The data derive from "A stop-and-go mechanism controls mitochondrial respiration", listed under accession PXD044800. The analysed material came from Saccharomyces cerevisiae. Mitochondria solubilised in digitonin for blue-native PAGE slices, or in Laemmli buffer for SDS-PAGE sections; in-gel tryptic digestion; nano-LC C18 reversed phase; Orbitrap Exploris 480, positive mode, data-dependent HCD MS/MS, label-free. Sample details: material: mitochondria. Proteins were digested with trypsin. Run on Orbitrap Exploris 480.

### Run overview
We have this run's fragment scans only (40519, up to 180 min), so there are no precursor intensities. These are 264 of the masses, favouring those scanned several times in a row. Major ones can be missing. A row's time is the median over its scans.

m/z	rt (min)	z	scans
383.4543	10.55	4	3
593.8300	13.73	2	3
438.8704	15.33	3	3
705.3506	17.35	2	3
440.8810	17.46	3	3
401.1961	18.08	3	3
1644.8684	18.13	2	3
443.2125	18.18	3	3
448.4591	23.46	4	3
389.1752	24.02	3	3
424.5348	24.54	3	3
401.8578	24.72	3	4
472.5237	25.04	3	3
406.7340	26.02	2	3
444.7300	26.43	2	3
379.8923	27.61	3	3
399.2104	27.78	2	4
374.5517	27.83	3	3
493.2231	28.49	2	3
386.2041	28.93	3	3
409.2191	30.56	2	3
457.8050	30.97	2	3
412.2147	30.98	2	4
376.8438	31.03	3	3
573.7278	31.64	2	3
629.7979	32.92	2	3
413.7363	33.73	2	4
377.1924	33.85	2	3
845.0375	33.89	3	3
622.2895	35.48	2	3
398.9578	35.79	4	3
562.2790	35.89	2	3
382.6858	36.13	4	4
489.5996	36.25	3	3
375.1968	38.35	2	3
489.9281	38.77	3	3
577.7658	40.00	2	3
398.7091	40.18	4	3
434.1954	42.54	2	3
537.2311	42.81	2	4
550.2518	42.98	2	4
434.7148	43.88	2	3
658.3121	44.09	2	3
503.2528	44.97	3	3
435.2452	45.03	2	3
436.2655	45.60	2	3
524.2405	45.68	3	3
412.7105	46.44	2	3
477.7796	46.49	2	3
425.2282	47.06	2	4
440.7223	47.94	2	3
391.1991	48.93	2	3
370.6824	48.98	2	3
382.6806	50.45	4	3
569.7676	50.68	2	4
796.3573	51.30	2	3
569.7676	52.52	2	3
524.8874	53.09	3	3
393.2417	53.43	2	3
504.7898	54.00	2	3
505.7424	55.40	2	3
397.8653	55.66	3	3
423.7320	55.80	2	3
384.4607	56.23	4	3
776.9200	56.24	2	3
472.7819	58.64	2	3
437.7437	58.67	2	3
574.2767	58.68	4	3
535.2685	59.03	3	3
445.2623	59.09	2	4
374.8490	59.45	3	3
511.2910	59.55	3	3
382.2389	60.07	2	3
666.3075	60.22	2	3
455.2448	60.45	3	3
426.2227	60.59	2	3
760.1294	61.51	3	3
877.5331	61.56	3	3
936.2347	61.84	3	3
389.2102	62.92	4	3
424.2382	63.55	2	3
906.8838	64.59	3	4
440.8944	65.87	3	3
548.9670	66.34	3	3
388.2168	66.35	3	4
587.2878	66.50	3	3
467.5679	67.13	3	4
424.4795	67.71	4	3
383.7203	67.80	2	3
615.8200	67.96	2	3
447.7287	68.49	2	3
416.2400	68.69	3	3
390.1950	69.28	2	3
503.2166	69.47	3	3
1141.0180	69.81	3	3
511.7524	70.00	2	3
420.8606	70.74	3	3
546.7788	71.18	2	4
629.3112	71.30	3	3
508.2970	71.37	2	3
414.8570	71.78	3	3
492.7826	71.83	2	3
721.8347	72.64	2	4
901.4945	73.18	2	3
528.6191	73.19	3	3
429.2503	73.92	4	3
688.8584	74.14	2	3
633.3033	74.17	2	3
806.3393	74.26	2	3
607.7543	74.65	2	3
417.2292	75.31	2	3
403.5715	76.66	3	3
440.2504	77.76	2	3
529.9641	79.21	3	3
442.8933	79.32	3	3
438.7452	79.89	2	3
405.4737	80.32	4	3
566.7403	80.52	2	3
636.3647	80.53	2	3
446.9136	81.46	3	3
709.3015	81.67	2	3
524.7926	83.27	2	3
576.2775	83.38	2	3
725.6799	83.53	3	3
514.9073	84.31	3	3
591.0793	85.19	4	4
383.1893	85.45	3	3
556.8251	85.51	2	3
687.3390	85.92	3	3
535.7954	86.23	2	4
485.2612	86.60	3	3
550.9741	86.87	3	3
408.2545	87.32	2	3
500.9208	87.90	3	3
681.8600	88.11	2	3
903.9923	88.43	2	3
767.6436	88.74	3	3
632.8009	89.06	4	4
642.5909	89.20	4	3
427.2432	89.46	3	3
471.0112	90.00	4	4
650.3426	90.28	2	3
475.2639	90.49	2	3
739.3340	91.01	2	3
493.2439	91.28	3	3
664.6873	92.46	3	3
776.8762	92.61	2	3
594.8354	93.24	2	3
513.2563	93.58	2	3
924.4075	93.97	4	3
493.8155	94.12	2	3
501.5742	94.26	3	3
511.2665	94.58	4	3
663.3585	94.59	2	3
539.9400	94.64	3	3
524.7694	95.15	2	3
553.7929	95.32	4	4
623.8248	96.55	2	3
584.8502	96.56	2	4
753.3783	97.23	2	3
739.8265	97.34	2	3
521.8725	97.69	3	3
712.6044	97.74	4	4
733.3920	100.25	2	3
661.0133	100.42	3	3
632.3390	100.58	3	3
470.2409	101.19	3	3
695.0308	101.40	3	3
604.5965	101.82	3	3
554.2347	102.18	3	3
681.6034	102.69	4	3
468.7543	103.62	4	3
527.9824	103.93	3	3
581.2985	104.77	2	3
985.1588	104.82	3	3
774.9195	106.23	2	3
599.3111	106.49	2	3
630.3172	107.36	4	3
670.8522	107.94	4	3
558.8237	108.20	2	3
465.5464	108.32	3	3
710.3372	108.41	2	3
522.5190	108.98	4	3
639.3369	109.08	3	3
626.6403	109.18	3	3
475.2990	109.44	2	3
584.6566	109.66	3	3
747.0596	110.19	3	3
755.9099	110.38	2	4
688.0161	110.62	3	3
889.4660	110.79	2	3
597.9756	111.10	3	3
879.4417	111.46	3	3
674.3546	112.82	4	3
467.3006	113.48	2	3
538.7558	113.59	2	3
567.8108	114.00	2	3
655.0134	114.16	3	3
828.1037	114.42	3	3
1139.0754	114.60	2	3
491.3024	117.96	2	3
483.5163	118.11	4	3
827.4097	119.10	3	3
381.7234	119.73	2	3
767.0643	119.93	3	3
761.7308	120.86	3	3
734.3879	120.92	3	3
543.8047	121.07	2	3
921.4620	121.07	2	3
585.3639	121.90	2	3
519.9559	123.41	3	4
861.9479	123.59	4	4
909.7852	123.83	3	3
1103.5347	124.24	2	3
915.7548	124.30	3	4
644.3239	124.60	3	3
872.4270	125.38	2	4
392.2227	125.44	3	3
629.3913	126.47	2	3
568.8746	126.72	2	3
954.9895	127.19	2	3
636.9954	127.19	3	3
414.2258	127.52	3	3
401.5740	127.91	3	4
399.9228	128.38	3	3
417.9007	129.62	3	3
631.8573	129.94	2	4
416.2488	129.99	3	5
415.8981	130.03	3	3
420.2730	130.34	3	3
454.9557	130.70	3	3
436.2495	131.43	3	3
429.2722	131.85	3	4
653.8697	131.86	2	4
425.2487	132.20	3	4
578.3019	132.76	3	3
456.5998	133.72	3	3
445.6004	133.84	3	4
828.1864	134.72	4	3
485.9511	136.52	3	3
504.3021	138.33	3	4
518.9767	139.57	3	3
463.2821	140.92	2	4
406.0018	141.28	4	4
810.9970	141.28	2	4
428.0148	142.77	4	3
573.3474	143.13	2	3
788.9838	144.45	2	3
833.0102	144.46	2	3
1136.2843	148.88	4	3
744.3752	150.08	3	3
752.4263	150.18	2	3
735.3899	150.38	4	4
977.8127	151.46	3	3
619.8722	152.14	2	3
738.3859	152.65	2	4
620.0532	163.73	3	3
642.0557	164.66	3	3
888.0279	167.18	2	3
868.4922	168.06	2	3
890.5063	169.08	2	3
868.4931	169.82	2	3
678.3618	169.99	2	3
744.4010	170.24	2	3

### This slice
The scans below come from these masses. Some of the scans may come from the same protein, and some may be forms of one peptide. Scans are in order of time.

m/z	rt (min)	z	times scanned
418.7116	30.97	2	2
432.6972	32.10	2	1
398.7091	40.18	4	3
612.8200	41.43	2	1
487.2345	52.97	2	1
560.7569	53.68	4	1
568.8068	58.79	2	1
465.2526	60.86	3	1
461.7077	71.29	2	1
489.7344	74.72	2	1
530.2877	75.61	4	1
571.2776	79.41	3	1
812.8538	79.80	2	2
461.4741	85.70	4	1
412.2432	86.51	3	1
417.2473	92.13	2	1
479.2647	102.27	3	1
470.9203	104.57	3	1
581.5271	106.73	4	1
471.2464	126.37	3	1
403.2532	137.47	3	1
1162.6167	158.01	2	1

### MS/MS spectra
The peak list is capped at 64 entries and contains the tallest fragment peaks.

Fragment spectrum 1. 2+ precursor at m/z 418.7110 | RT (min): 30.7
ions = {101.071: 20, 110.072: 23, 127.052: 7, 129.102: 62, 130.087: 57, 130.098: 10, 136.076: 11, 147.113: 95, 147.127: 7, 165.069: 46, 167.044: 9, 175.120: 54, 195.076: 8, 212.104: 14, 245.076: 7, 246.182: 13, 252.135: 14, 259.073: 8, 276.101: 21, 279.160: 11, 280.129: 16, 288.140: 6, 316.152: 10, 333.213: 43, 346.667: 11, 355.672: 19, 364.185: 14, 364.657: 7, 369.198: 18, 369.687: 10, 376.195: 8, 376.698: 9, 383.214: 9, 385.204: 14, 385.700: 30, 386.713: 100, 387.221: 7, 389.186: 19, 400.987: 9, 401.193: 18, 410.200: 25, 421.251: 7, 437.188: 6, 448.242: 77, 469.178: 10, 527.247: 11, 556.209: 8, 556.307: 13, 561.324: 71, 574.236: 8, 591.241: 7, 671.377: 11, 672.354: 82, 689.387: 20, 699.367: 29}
Fragment assignments: Q immonium 101.071, y1-H2O 129.102, y1-NH3 130.087, y1 147.113, b2-CH4SO 212.104, y2 246.182, b2-NH3 259.073, b2 276.101, internal-IDS 316.152, y3 333.213, parent-CH4SO 2+ 386.713, b3 389.186, parent-NH3 2+ 410.200, y4 448.242, b5-CH4SO 527.247, y5 561.324, b5 591.241, y6-H2O 671.377, y6-NH3 672.354, y6 689.387
Peptide matches:
- M(+15.99)QIDSVK - almost certain, 99%
Source protein: Protein FMP32, mitochondrial (FMP32, P43557)

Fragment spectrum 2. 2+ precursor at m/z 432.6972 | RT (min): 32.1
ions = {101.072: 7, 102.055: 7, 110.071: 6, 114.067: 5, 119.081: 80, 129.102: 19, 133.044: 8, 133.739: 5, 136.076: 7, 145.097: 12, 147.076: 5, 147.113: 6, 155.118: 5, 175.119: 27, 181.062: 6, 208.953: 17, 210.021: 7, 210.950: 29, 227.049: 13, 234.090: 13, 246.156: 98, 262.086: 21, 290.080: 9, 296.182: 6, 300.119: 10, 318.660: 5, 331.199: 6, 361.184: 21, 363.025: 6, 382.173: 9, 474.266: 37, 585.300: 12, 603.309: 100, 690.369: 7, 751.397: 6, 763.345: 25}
Fragment assignments: E immonium 102.055, C(cam) immonium 133.044, y1 175.119, a2 234.090, y2 246.156, b2 262.086, internal-C(+57.02)E 290.080, y3 361.184, y6 2+ 382.173, y4 474.266, y5-H2O 585.300, y5 603.309, y6 763.345
Peptide matches:
- TC(+57.02)EIDAR - almost certain, 99%
Source protein: Mitochondrial intermembrane space cysteine motif-containing protein MIX17 (MIX17, Q03667)

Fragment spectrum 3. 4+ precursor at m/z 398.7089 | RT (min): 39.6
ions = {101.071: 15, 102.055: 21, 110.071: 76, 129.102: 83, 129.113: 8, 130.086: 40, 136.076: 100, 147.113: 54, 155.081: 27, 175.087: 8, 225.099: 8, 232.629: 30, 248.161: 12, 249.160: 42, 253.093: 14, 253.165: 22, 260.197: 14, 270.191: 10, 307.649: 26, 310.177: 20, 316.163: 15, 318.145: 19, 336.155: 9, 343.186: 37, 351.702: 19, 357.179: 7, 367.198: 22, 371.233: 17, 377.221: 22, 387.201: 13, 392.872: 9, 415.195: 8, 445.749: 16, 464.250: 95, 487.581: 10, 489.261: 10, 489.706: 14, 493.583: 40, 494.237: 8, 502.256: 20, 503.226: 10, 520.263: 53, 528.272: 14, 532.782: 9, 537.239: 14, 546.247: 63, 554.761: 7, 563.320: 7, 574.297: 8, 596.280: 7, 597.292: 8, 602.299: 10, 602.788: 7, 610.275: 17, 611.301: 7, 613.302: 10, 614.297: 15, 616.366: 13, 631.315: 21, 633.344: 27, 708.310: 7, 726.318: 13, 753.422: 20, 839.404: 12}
Fragment assignments: Q immonium 101.071, E immonium 102.055, H immonium 110.071, y1-H2O 129.102, R immonium 129.113, y1-NH3 130.086, y1 147.113, b2-NH3 253.165, y2 260.197, b2 270.191, internal-DLQ 357.179, a3 371.233, y6 2+ 377.221, internal-REE 415.195, y7 2+ 445.749, y8 2+ 489.261, y12 3+ 493.583, internal-HDLQ 494.237, b4 528.272, y9 2+ 532.782, b9-H2O 2+ 537.239, b9 2+ 546.247, y10 2+ 597.292, b10 2+ 602.788, y5 616.366, y6 753.422, b7 839.404
Peptide matches:
- IREESSHHDLQIK - almost certain, 99%
Source protein: Protein FMP32, mitochondrial (FMP32, P43557)

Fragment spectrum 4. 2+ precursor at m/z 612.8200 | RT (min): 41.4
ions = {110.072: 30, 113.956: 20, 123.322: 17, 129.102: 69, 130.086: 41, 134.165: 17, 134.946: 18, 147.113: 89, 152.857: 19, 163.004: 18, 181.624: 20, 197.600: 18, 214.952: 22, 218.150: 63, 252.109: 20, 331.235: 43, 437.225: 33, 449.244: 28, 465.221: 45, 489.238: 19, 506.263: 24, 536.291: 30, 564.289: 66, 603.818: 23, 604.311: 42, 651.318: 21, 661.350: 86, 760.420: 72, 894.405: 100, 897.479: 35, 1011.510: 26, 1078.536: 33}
Fragment assignments: H immonium 110.072, y1-H2O 129.102, y1-NH3 130.086, y1 147.113, y2 218.150, internal-NH 252.109, y3 331.235, a5 437.225, y8 2+ 449.244, b5 465.221, y9 2+ 506.263, a6 536.291, b6 564.289, parent-H2O 2+ 603.818, parent-NH3 2+ 604.311, b7 651.318, y6 661.350, y7 760.420, b9 894.405, y8 897.479, y9 1011.510, b11 1078.536
Peptide matches:
- GGVNHVSQDLAK - almost certain, 99%
Source protein: Protein FMP32, mitochondrial (FMP32, P43557)

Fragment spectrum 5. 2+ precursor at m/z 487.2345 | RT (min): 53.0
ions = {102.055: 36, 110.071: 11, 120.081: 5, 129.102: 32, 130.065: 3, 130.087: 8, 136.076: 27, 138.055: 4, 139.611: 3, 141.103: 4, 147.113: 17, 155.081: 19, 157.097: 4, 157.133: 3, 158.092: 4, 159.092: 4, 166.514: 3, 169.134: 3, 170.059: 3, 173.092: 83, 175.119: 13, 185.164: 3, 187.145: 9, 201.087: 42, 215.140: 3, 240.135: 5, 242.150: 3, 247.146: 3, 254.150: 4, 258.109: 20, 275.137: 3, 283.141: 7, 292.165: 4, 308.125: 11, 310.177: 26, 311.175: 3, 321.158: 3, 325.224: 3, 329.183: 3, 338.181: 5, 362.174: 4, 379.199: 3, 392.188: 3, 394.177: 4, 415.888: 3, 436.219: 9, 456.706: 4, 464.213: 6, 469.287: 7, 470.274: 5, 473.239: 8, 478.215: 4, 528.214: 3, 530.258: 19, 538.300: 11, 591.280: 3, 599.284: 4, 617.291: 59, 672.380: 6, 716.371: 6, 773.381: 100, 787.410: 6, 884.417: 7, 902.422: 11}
Fragment assignments: E immonium 102.055, y1-H2O 129.102, y1-NH3 130.087, Y immonium 136.076, y1 147.113, internal-GV 157.097, a2 173.092, b2 201.087, b3 258.109, y2-H2O 292.165, internal-SGY 308.125, y2 310.177, y3 473.239, y4 530.258, y5-H2O 599.284, y5 617.291, y6 716.371, y7 773.381, y8-H2O 884.417, y8 902.422
Peptide matches:
- AEGVSGYYK - almost certain, 99%
Source protein: Uncharacterized mitochondrial carrier YPR011C (YPR011C, Q12251)

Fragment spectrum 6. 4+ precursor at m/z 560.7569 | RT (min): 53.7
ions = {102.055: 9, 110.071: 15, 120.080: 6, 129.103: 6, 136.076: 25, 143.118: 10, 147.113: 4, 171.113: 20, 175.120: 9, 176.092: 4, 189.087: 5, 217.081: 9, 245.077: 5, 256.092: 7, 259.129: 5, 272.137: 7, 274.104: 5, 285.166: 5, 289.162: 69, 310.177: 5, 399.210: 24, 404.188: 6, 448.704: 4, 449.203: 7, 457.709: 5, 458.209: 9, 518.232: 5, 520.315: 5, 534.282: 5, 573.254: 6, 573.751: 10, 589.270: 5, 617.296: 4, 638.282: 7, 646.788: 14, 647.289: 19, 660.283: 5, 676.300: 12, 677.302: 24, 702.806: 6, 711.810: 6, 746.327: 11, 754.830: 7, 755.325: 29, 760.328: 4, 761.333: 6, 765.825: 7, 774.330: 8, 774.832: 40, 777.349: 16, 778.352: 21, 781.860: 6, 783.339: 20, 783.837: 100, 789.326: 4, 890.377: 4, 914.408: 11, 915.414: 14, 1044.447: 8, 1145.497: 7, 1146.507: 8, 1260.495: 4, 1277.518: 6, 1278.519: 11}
Fragment assignments: E immonium 102.055, H immonium 110.071, y1-H2O 129.103, Y immonium 136.076, y1 147.113, b3 285.166, y2 310.177, b4 399.210, y4 520.315, y10 2+ 617.296, b6-NH3 660.283, b6 677.302, y13 2+ 781.860
Peptide matches:
- RGANYDAEEM(+15.99)AHDDKPLYK via the M+1 peak - more likely than not, 75%
- other - less likely, 25%
Source protein: High-affinity hexose transporter HXT6 (HXT6, P39003), if the peptide is right

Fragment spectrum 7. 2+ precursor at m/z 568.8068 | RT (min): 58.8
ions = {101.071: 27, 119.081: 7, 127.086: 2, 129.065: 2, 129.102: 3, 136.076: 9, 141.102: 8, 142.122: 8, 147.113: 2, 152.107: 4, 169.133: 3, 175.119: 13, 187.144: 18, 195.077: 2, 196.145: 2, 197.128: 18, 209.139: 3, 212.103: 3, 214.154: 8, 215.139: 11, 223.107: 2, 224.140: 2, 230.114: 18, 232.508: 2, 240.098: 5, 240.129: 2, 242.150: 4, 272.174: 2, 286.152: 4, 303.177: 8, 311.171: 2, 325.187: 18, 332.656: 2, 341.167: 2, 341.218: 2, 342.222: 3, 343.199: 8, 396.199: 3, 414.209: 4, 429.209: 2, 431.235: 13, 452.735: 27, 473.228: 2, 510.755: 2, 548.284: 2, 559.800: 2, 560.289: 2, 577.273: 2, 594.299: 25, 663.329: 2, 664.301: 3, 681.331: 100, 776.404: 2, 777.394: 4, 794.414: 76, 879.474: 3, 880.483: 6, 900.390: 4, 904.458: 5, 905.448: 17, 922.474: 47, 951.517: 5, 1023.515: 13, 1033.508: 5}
Fragment assignments: Q immonium 101.071, Y immonium 136.076, y1 175.119, a2 187.144, b2-H2O 197.128, internal-TQ-H2O 212.103, internal-QL-CO 214.154, b2 215.139, internal-TQ 230.114, internal-QL 242.150, y2-NH3 286.152, y2 303.177, b3-H2O 325.187, y5-NH3 2+ 332.656, y5 2+ 341.167, b3 343.199, y3-NH3 414.209, y3 431.235, y7-H2O 2+ 452.735, parent-H2O 2+ 559.800, parent-NH3 2+ 560.289, y4-NH3 577.273, y4 594.299, y5-NH3 664.301, y5 681.331, y6-H2O 776.404, y6-NH3 777.394, y6 794.414, y7-H2O 904.458, y7-NH3 905.448, y7 922.474, y8 1023.515
Peptide matches:
- LTQLSYQQR - almost certain, 99%
Source protein: Protein FMP32, mitochondrial (FMP32, P43557)

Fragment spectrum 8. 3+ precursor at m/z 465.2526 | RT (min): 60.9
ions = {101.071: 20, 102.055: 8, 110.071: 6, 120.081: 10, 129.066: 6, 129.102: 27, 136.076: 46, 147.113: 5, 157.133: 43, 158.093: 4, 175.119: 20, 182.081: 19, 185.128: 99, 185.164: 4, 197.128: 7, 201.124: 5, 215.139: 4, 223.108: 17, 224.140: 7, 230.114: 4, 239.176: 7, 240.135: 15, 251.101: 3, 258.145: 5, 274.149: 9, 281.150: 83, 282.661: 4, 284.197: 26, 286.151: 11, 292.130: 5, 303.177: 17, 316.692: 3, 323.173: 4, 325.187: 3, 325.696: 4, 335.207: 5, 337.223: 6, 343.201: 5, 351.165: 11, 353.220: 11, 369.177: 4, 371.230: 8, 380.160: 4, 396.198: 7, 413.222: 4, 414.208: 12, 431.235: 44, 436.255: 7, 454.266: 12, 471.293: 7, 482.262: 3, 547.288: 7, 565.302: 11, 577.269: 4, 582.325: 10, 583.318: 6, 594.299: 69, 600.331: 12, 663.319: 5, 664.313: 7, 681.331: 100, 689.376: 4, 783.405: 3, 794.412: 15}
Against scan 7, the neutral mass is about 257.14 Da heavier. Shared peaks include scan 7's y1, y2, y3, y4, y5 and y6. Shifted by that mass: scan 7's b3 to 600.331 (b5 here).
Fragment assignments: Q immonium 101.071, a1 102.055, Y immonium 136.076, y1-NH3 158.093, y1 175.119, internal-LT-H2O 197.128, internal-LS 201.124, internal-LT 215.139, internal-SY-CO 223.108, internal-TQ 230.114, b2-H2O 240.135, internal-SY 251.101, b2 258.145, y2-NH3 286.151, internal-YQ 292.130, y2 303.177, b3-H2O 353.220, b3 371.230, y3-H2O 413.222, y3-NH3 414.208, y3 431.235, b4-H2O 454.266, internal-KLTQ 471.293, b8 2+ 482.262, y4-NH3 577.269, b5-H2O 582.325, y4 594.299, b5 600.331, y5-H2O 663.319, y5 681.331, y6 794.412
Peptide matches:
- EKLTQLSYQQR - almost certain, 99%
Source protein: Protein FMP32, mitochondrial (FMP32, P43557)

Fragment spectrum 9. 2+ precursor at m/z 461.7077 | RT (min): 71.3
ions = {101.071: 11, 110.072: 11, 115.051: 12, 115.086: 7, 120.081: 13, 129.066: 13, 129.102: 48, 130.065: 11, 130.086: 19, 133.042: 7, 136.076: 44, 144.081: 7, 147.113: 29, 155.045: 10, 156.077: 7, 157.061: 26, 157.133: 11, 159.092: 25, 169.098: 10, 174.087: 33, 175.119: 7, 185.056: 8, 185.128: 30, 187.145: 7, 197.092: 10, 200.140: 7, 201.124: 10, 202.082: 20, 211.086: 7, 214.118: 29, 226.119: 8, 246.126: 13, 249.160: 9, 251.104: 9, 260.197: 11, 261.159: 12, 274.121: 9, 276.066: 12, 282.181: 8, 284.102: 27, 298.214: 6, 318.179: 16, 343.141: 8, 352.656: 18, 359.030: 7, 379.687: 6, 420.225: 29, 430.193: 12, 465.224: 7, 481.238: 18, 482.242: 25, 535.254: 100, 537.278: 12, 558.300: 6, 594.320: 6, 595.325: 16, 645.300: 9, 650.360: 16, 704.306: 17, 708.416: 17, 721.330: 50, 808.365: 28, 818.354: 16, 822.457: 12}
Fragment assignments: y1-H2O 129.102, y1-NH3 130.086, C(cam) immonium 133.042, y1 147.113, W immonium 159.092, a2 174.087, b2-NH3 185.056, b2 202.082, y2 260.197, y5-NH3 2+ 352.656, y3 420.225, y4 535.254, y5-NH3 704.306, y5 721.330, y6 808.365
Peptide matches:
- NSWDC(+57.02)LK - almost certain, 99%
Source protein: Mitochondrial pyrimidine nucleotide transporter RIM2 (RIM2, P38127)

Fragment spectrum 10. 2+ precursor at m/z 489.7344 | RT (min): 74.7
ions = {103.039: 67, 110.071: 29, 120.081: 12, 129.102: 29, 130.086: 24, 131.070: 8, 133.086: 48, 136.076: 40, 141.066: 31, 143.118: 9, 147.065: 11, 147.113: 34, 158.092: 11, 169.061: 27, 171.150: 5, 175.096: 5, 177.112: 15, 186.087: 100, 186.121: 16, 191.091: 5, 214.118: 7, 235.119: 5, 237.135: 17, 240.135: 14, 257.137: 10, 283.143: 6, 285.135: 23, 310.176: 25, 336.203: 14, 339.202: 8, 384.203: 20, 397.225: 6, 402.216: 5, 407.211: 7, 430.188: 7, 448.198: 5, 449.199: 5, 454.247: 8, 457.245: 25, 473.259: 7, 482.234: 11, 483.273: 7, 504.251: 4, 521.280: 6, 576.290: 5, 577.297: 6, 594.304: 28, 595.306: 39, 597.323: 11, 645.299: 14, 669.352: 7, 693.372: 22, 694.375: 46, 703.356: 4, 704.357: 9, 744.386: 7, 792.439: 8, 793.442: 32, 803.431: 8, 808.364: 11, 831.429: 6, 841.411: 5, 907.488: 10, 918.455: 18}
Fragment assignments: F immonium 120.081, y1-H2O 129.102, y1-NH3 130.086, Y immonium 136.076, y1 147.113, y2 310.176, y7-H2O 2+ 407.211, y5 597.323, y6 744.386, y7 831.429
Peptide matches:
- M(+15.99)SFSSLYK - almost certain, 99%
Source protein: Cytochrome b-c1 complex subunit 9, mitochondrial (QCR9, P22289)

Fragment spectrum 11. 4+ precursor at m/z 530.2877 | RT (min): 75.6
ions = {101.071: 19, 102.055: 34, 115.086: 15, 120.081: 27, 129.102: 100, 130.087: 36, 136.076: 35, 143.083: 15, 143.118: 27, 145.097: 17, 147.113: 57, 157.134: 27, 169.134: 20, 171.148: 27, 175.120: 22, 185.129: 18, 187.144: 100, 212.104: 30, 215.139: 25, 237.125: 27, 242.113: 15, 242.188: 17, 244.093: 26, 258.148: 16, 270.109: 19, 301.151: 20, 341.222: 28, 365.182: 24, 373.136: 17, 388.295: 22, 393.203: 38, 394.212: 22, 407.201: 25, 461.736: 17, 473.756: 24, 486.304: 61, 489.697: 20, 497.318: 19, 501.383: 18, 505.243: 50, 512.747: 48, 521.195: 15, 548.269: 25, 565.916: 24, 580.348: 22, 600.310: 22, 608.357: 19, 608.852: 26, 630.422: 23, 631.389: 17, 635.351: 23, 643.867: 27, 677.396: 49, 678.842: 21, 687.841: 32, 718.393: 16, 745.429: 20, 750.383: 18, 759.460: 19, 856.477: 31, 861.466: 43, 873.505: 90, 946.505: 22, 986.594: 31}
Fragment assignments: Q immonium 101.071, E immonium 102.055, y1-H2O 129.102, y1-NH3 130.087, y1 147.113, internal-GTAA 301.151, internal-NEE 373.136, y3 388.295, b8-H2O 2+ 407.201, y4 501.383, b4 505.243, y11 2+ 608.357, y5 630.422, y12-NH3 2+ 635.351, y12 2+ 643.867, y6 759.460, y7-NH3 856.477, y7 873.505, y8 986.594
Peptide matches:
- KTM(+15.99)QPGTAAGTAINEEILKK via the M+1 peak - almost certain, 98%
Source protein: DnaJ homolog 1, mitochondrial (MDJ1, P35191)

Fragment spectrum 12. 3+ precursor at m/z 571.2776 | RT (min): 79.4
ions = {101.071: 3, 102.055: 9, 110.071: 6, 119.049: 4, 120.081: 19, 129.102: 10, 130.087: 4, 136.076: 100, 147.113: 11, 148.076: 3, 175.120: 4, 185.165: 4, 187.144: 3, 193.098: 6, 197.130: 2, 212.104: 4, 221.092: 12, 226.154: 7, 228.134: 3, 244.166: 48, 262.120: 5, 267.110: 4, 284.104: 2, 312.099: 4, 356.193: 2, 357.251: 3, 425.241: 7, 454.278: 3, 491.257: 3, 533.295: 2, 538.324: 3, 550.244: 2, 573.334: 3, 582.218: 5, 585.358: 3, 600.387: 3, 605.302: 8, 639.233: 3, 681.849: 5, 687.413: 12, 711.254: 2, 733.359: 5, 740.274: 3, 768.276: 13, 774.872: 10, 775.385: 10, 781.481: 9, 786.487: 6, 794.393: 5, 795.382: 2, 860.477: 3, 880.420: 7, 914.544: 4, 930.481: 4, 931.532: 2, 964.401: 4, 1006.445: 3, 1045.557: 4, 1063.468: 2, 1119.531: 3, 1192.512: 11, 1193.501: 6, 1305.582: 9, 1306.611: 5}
Fragment assignments: E immonium 102.055, H immonium 110.071, y1-H2O 129.102, y1-NH3 130.087, Y immonium 136.076, y1 147.113, a2 193.098, internal-PV 197.130, b2 221.092, y2-H2O 226.154, y2 244.166, internal-EH 267.110, y3 357.251, internal-EPVV 425.241, internal-PVVEI 538.324, y5 585.358, y12 2+ 681.849, y7 781.481
Peptide matches:
- YGEGEEHEPVVEIPK - almost certain, 99%
Source protein: High-affinity hexose transporter HXT6 (HXT6, P39003) (or a close relative)

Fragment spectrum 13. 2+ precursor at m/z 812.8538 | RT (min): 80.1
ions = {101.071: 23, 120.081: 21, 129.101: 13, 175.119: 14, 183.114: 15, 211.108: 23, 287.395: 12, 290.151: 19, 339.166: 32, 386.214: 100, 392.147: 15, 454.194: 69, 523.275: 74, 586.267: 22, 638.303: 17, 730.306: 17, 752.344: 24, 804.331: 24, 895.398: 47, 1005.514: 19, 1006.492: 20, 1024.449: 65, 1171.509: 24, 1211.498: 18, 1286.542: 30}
Fragment assignments: -
Peptide matches: not identified

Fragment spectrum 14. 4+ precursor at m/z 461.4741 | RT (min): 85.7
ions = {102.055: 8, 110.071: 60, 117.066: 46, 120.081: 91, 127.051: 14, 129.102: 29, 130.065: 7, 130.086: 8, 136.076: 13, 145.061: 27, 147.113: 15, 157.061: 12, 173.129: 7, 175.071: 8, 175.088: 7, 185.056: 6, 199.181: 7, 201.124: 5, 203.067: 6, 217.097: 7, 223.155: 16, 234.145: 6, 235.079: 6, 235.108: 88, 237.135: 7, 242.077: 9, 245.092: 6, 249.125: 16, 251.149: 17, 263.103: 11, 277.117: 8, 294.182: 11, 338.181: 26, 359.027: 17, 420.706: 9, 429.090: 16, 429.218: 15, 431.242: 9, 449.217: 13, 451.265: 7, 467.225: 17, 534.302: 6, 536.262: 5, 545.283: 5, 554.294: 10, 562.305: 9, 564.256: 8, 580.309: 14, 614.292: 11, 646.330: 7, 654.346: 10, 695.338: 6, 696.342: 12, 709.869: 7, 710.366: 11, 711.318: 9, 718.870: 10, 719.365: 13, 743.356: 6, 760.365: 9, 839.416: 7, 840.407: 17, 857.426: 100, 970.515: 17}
Fragment assignments: E immonium 102.055, H immonium 110.071, a2 117.066, F immonium 120.081, b2-H2O 127.051, y1-H2O 129.102, y1-NH3 130.086, b2 145.061, y1 147.113, internal-TV-CO 173.129, internal-SD-CO 175.071, internal-SD-H2O 185.056, internal-TV 201.124, internal-SD 203.067, internal-HI-CO 223.155, internal-DF-CO 235.108, internal-VH 237.135, b3-H2O 242.077, internal-FE-CO 249.125, internal-HI 251.149, internal-DF 263.103, internal-FE 277.117, y2 294.182, internal-TVH 338.181, y7-NH3 2+ 420.706, y7 2+ 429.218, y3 431.242, internal-TVHI 451.265, internal-ETVH 467.225, y4 545.283, y9 2+ 554.294, internal-PNTNH 564.256, y5 646.330, y11 2+ 654.346, y12-H2O 2+ 709.869, y12-H2O 2+ isotope 710.366, internal-PNTNHF 711.318, y12 2+ 718.870, y6-NH3 743.356, y6 760.365, y7-H2O 839.416, y7-NH3 840.407, y7 857.426, y8 970.515
Peptide matches:
- GSDFETVHIPNTNHFK - almost certain, 99%
Source protein: Protein FMP32, mitochondrial (FMP32, P43557)

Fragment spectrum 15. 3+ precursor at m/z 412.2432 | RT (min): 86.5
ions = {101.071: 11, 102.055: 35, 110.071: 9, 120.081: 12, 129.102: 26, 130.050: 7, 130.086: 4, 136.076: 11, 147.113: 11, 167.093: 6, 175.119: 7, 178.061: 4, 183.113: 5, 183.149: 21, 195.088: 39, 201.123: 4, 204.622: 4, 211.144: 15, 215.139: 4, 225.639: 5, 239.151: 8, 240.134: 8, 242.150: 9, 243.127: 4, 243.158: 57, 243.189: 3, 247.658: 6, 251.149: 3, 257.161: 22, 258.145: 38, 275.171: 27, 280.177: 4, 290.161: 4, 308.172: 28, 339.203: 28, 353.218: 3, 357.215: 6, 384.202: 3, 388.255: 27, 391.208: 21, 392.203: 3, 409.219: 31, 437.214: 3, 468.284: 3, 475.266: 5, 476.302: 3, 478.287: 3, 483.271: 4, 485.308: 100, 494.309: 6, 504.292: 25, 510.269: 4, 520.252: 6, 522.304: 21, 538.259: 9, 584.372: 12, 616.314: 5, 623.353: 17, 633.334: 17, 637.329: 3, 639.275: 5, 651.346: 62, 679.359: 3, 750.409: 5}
Fragment assignments: Q immonium 101.071, E immonium 102.055, H immonium 110.071, y1-H2O 129.102, y1-NH3 130.086, y1 147.113, a2 167.093, internal-PL-CO 183.149, b2 195.088, internal-PL 211.144, internal-LT 215.139, internal-LQ 242.150, y4 2+ 243.158, internal-HL 251.149, y2-H2O 257.161, y2-NH3 258.145, y2 275.171, a3 280.177, b3-H2O 290.161, b3 308.172, internal-PLQ 339.203, y6 2+ 357.215, y3 388.255, b4-H2O 391.208, b4 409.219, y4-NH3 468.284, y4 485.308, a5 494.309, b5-H2O 504.292, b5 522.304, y5 584.372, a6 623.353, b6-H2O 633.334, b6 651.346, b7 750.409
Peptide matches:
- GHLTLEVPLQK - almost certain, 99%
Source protein: Mitochondrial metal transporter 1 (MMT1, Q03218)

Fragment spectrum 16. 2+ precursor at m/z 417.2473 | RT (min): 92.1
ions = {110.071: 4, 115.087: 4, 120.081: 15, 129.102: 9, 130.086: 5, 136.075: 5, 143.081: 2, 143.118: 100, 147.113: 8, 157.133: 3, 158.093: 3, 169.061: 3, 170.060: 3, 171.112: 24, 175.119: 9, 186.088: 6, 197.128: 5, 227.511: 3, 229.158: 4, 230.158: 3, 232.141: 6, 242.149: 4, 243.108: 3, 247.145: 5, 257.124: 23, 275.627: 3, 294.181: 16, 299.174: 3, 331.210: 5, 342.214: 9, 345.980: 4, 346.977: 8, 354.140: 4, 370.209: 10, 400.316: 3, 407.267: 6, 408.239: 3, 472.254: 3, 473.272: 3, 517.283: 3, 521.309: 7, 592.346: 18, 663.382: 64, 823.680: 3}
Fragment assignments: internal-AA-CO 115.087, F immonium 120.081, y1-H2O 129.102, y1-NH3 130.086, internal-AA 143.081, a2 143.118, y1 147.113, internal-AN-CO 158.093, b2 171.112, internal-AN 186.088, b3 242.149, internal-AAN 257.124, y2 294.181, internal-ANL 299.174, internal-LAAN 370.209, y3 407.267, parent-H2O 2+ 408.239, y4 521.309, y5 592.346, y6 663.382
Peptide matches:
- GLAANLFK - almost certain, 99%
Source protein: Uncharacterized mitochondrial carrier YPR011C (YPR011C, Q12251)

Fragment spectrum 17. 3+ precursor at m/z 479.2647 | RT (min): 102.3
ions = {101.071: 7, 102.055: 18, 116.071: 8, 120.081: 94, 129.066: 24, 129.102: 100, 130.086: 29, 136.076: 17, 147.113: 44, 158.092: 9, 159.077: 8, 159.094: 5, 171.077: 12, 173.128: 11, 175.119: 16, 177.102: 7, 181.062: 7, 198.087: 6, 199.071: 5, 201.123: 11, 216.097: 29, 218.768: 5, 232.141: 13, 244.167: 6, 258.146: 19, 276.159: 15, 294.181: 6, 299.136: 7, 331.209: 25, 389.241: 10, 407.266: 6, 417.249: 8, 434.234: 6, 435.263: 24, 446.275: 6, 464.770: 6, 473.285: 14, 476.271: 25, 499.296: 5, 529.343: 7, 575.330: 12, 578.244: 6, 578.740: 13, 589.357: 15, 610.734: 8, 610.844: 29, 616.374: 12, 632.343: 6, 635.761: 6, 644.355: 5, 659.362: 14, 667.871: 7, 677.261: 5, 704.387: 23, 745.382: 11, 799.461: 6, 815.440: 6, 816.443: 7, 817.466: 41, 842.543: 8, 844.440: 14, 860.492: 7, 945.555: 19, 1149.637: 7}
Fragment assignments: internal-AG-CO 101.071, E immonium 102.055, F immonium 120.081, internal-AG 129.066, y1-H2O 129.102, y1-NH3 130.086, y1 147.113, internal-LS-CO 173.128, b2-H2O 198.087, b2-NH3 199.071, internal-LS 201.123, b2 216.097, y2-H2O 258.146, y2 276.159, y3 389.241, internal-GFKL 446.275, y8-NH3 2+ 464.770, y8 2+ 473.285, y4 476.271, y10 2+ 575.330, y5 589.357, y11 2+ 610.844, y12-NH3 2+ 659.362, y12 2+ 667.871, y6 704.387, y7-H2O 799.461, y7 817.466, y8 945.555, y10 1149.637
Peptide matches:
- TNAGFKLDLSLEK - almost certain, 99%
Source protein: Protein FMP32, mitochondrial (FMP32, P43557)

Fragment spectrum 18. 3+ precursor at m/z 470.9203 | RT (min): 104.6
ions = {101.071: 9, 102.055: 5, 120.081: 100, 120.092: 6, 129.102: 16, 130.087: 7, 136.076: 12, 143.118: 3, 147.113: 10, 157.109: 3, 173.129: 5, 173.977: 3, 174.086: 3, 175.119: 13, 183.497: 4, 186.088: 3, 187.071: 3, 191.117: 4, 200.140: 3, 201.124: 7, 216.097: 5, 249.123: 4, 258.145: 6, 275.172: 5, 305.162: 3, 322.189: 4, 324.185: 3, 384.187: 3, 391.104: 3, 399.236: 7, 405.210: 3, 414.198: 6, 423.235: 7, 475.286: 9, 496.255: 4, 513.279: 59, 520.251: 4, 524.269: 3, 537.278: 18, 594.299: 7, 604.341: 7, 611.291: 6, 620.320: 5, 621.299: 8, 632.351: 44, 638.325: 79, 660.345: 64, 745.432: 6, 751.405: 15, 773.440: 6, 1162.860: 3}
Fragment assignments: E immonium 102.055, F immonium 120.081, y1-H2O 157.109, y1 175.119, b3-H2O 2+ 191.117, internal-TN 216.097, internal-TF 249.123, y2-NH3 305.162, y2 322.189, b3 399.236, y3 423.235, b4-NH3 496.255, b4 513.279, y4-NH3 520.251, y4 537.278, y5-H2O 620.320, y5-NH3 621.299, a5 632.351, y5 638.325, b5 660.345, y6 751.405
Peptide matches:
- RLENFITNTFR - almost certain, 99%
Source protein: DnaJ homolog 1, mitochondrial (MDJ1, P35191)

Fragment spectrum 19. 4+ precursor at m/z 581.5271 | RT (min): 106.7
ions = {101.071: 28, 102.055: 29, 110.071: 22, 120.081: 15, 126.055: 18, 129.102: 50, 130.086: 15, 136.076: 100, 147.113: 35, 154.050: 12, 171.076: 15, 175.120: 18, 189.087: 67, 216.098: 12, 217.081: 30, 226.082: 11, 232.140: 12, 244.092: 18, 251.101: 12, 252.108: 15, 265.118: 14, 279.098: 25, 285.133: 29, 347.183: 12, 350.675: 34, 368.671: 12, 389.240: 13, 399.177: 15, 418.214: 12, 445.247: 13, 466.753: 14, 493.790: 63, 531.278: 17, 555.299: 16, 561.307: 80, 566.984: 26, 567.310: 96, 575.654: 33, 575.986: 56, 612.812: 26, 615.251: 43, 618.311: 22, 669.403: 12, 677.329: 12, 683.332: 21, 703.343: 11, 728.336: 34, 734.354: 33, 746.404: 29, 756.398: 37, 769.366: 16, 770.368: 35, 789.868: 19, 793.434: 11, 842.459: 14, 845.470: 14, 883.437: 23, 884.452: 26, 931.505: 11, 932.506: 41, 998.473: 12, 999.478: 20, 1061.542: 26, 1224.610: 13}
Fragment assignments: Q immonium 101.071, E immonium 102.055, H immonium 110.071, F immonium 120.081, y1-H2O 129.102, y1-NH3 130.086, Y immonium 136.076, y1 147.113, a2 189.087, b2 217.081, y3 389.240, internal-FHN 399.177, y8 2+ 466.753, y9 2+ 531.278, y10 2+ 612.812, b5 615.251, y5 618.311, y11 2+ 677.329, b6 728.336, y12 2+ 734.354, y6 746.404, y13-NH3 2+ 789.868, y7 845.470, y8 932.506, y9 1061.542, y10 1224.610
Peptide matches:
- SEFHNIQNEYESVKNDLEK - almost certain, 99%
Source protein: Protein FMP32, mitochondrial (FMP32, P43557)

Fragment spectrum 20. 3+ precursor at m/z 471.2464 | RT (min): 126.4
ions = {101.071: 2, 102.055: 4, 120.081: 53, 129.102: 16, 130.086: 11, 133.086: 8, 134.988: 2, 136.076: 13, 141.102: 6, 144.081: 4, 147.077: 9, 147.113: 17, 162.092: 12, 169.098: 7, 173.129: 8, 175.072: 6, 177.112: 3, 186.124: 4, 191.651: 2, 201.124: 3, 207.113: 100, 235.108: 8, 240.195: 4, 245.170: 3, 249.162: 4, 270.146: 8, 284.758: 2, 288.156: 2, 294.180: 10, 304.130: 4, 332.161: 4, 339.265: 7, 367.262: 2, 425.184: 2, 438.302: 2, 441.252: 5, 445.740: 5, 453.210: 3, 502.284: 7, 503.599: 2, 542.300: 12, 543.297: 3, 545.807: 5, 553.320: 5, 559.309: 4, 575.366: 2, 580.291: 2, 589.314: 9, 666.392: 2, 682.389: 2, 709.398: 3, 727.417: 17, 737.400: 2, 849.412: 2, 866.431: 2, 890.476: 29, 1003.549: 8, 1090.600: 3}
Fragment assignments: F immonium 120.081, y1-H2O 129.102, y1-NH3 130.086, Y immonium 136.076, internal-SS-CO 147.077, y1 147.113, internal-SL-CO 173.129, internal-SS 175.072, internal-SL 201.124, a2 207.113, b2 235.108, internal-SSL-H2O 270.146, internal-SSL 288.156, y2 294.180, b3-H2O 304.130, y3 441.252, y6 2+ 445.740, y7 2+ 502.284, y4 542.300, y8 2+ 545.807, y9 2+ 589.314, y5-H2O 709.398, y5 727.417, y6 890.476, y7 1003.549, y8 1090.600
Peptide matches:
- SFSSLYK(+57.02)TFFK - highly likely, 90%
Source protein: Cytochrome b-c1 complex subunit 9, mitochondrial (QCR9, P22289)

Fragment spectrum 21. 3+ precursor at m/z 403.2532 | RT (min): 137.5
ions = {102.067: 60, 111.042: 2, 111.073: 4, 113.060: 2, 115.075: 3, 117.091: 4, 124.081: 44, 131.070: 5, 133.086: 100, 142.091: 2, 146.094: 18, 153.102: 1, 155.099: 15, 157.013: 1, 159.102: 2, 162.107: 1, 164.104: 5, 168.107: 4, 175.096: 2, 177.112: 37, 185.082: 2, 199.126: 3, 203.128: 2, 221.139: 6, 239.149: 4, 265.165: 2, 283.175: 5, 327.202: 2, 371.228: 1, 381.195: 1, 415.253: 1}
Fragment assignments: -
Peptide matches: no reliable match

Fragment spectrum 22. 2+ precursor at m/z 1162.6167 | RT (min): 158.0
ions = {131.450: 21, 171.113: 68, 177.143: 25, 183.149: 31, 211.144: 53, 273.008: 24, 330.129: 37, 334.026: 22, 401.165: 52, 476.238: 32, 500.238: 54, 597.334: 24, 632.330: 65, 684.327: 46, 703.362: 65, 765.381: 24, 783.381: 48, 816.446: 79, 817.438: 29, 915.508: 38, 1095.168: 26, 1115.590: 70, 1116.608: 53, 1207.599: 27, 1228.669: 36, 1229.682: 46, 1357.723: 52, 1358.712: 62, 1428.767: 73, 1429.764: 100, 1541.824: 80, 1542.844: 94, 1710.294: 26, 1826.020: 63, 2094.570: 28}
Fragment assignments: b2 171.113, internal-VDD 330.129, internal-AVDD 401.165, y4 476.238, b5 500.238, b7 684.327, b8-H2O 765.381, b8 783.381, y12 1228.669, y12 isotope 1229.682, y13 1357.723, y14 1428.767, y14 isotope 1429.764, y15 1541.824
Peptide matches:
- VAVDDPSVLAEVEAVLAGIEAEK - highly likely, 90%
Source protein: a variant or close relative of High-affinity hexose transporter HXT6 (HXT6, P39003)

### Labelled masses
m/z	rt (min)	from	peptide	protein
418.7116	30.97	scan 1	M(+15.99)QIDSVK	FMP32
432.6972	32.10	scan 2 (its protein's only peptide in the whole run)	TC(+57.02)EIDAR	MIX17 (rests on one peptide)
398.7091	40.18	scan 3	IREESSHHDLQIK	FMP32
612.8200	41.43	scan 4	GGVNHVSQDLAK	FMP32
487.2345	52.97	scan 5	AEGVSGYYK	YPR011C
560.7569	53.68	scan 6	RGANYDAEEM(+15.99)AHDDKPLYK via the M+1 peak (uncertain)	HXT6, if the peptide is right
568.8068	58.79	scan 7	LTQLSYQQR	FMP32
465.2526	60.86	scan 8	EKLTQLSYQQR	FMP32
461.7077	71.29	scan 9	NSWDC(+57.02)LK	RIM2
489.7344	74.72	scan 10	M(+15.99)SFSSLYK	QCR9
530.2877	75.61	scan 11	KTM(+15.99)QPGTAAGTAINEEILKK via the M+1 peak	MDJ1
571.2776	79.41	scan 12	YGEGEEHEPVVEIPK	HXT6 (or a close relative)
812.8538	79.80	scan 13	unknown	-
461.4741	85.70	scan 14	GSDFETVHIPNTNHFK	FMP32
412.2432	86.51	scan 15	GHLTLEVPLQK	MMT1
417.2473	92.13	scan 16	GLAANLFK	YPR011C
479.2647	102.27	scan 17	TNAGFKLDLSLEK	FMP32
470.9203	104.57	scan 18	RLENFITNTFR	MDJ1
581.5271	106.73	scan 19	SEFHNIQNEYESVKNDLEK	FMP32
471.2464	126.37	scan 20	SFSSLYK(+57.02)TFFK	QCR9
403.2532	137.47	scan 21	unknown	-
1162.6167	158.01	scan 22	VAVDDPSVLAEVEAVLAGIEAEK	a variant or close relative of HXT6

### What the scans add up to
- Scans 1, 3, 4, 7, 8, 14, 17 and 19: 8 peptides of Protein FMP32, mitochondrial (FMP32, P43557). These scans cover residues 22-37, 64-75, 77-87, 103-121, 133-145, 148-160 and 175-181 of its 207 residues.
- Scans 5 and 16: 2 peptides of Uncharacterized mitochondrial carrier YPR011C (YPR011C, Q12251). These scans cover residues 288-304 of its 326 residues.
- Scans 10 and 20: 2 peptides of Cytochrome b-c1 complex subunit 9, mitochondrial (QCR9, P22289). These scans cover residues 1-12 of its 66 residues.
- Scans 11 and 18: 2 peptides of DnaJ homolog 1, mitochondrial (MDJ1, P35191). These scans cover residues 455-474 and 493-503 of its 511 residues.
- Scans 12 and 22: 2 peptides of High-affinity hexose transporter HXT6 (HXT6, P39003) or of its close relatives. Scan 6 may belong here too.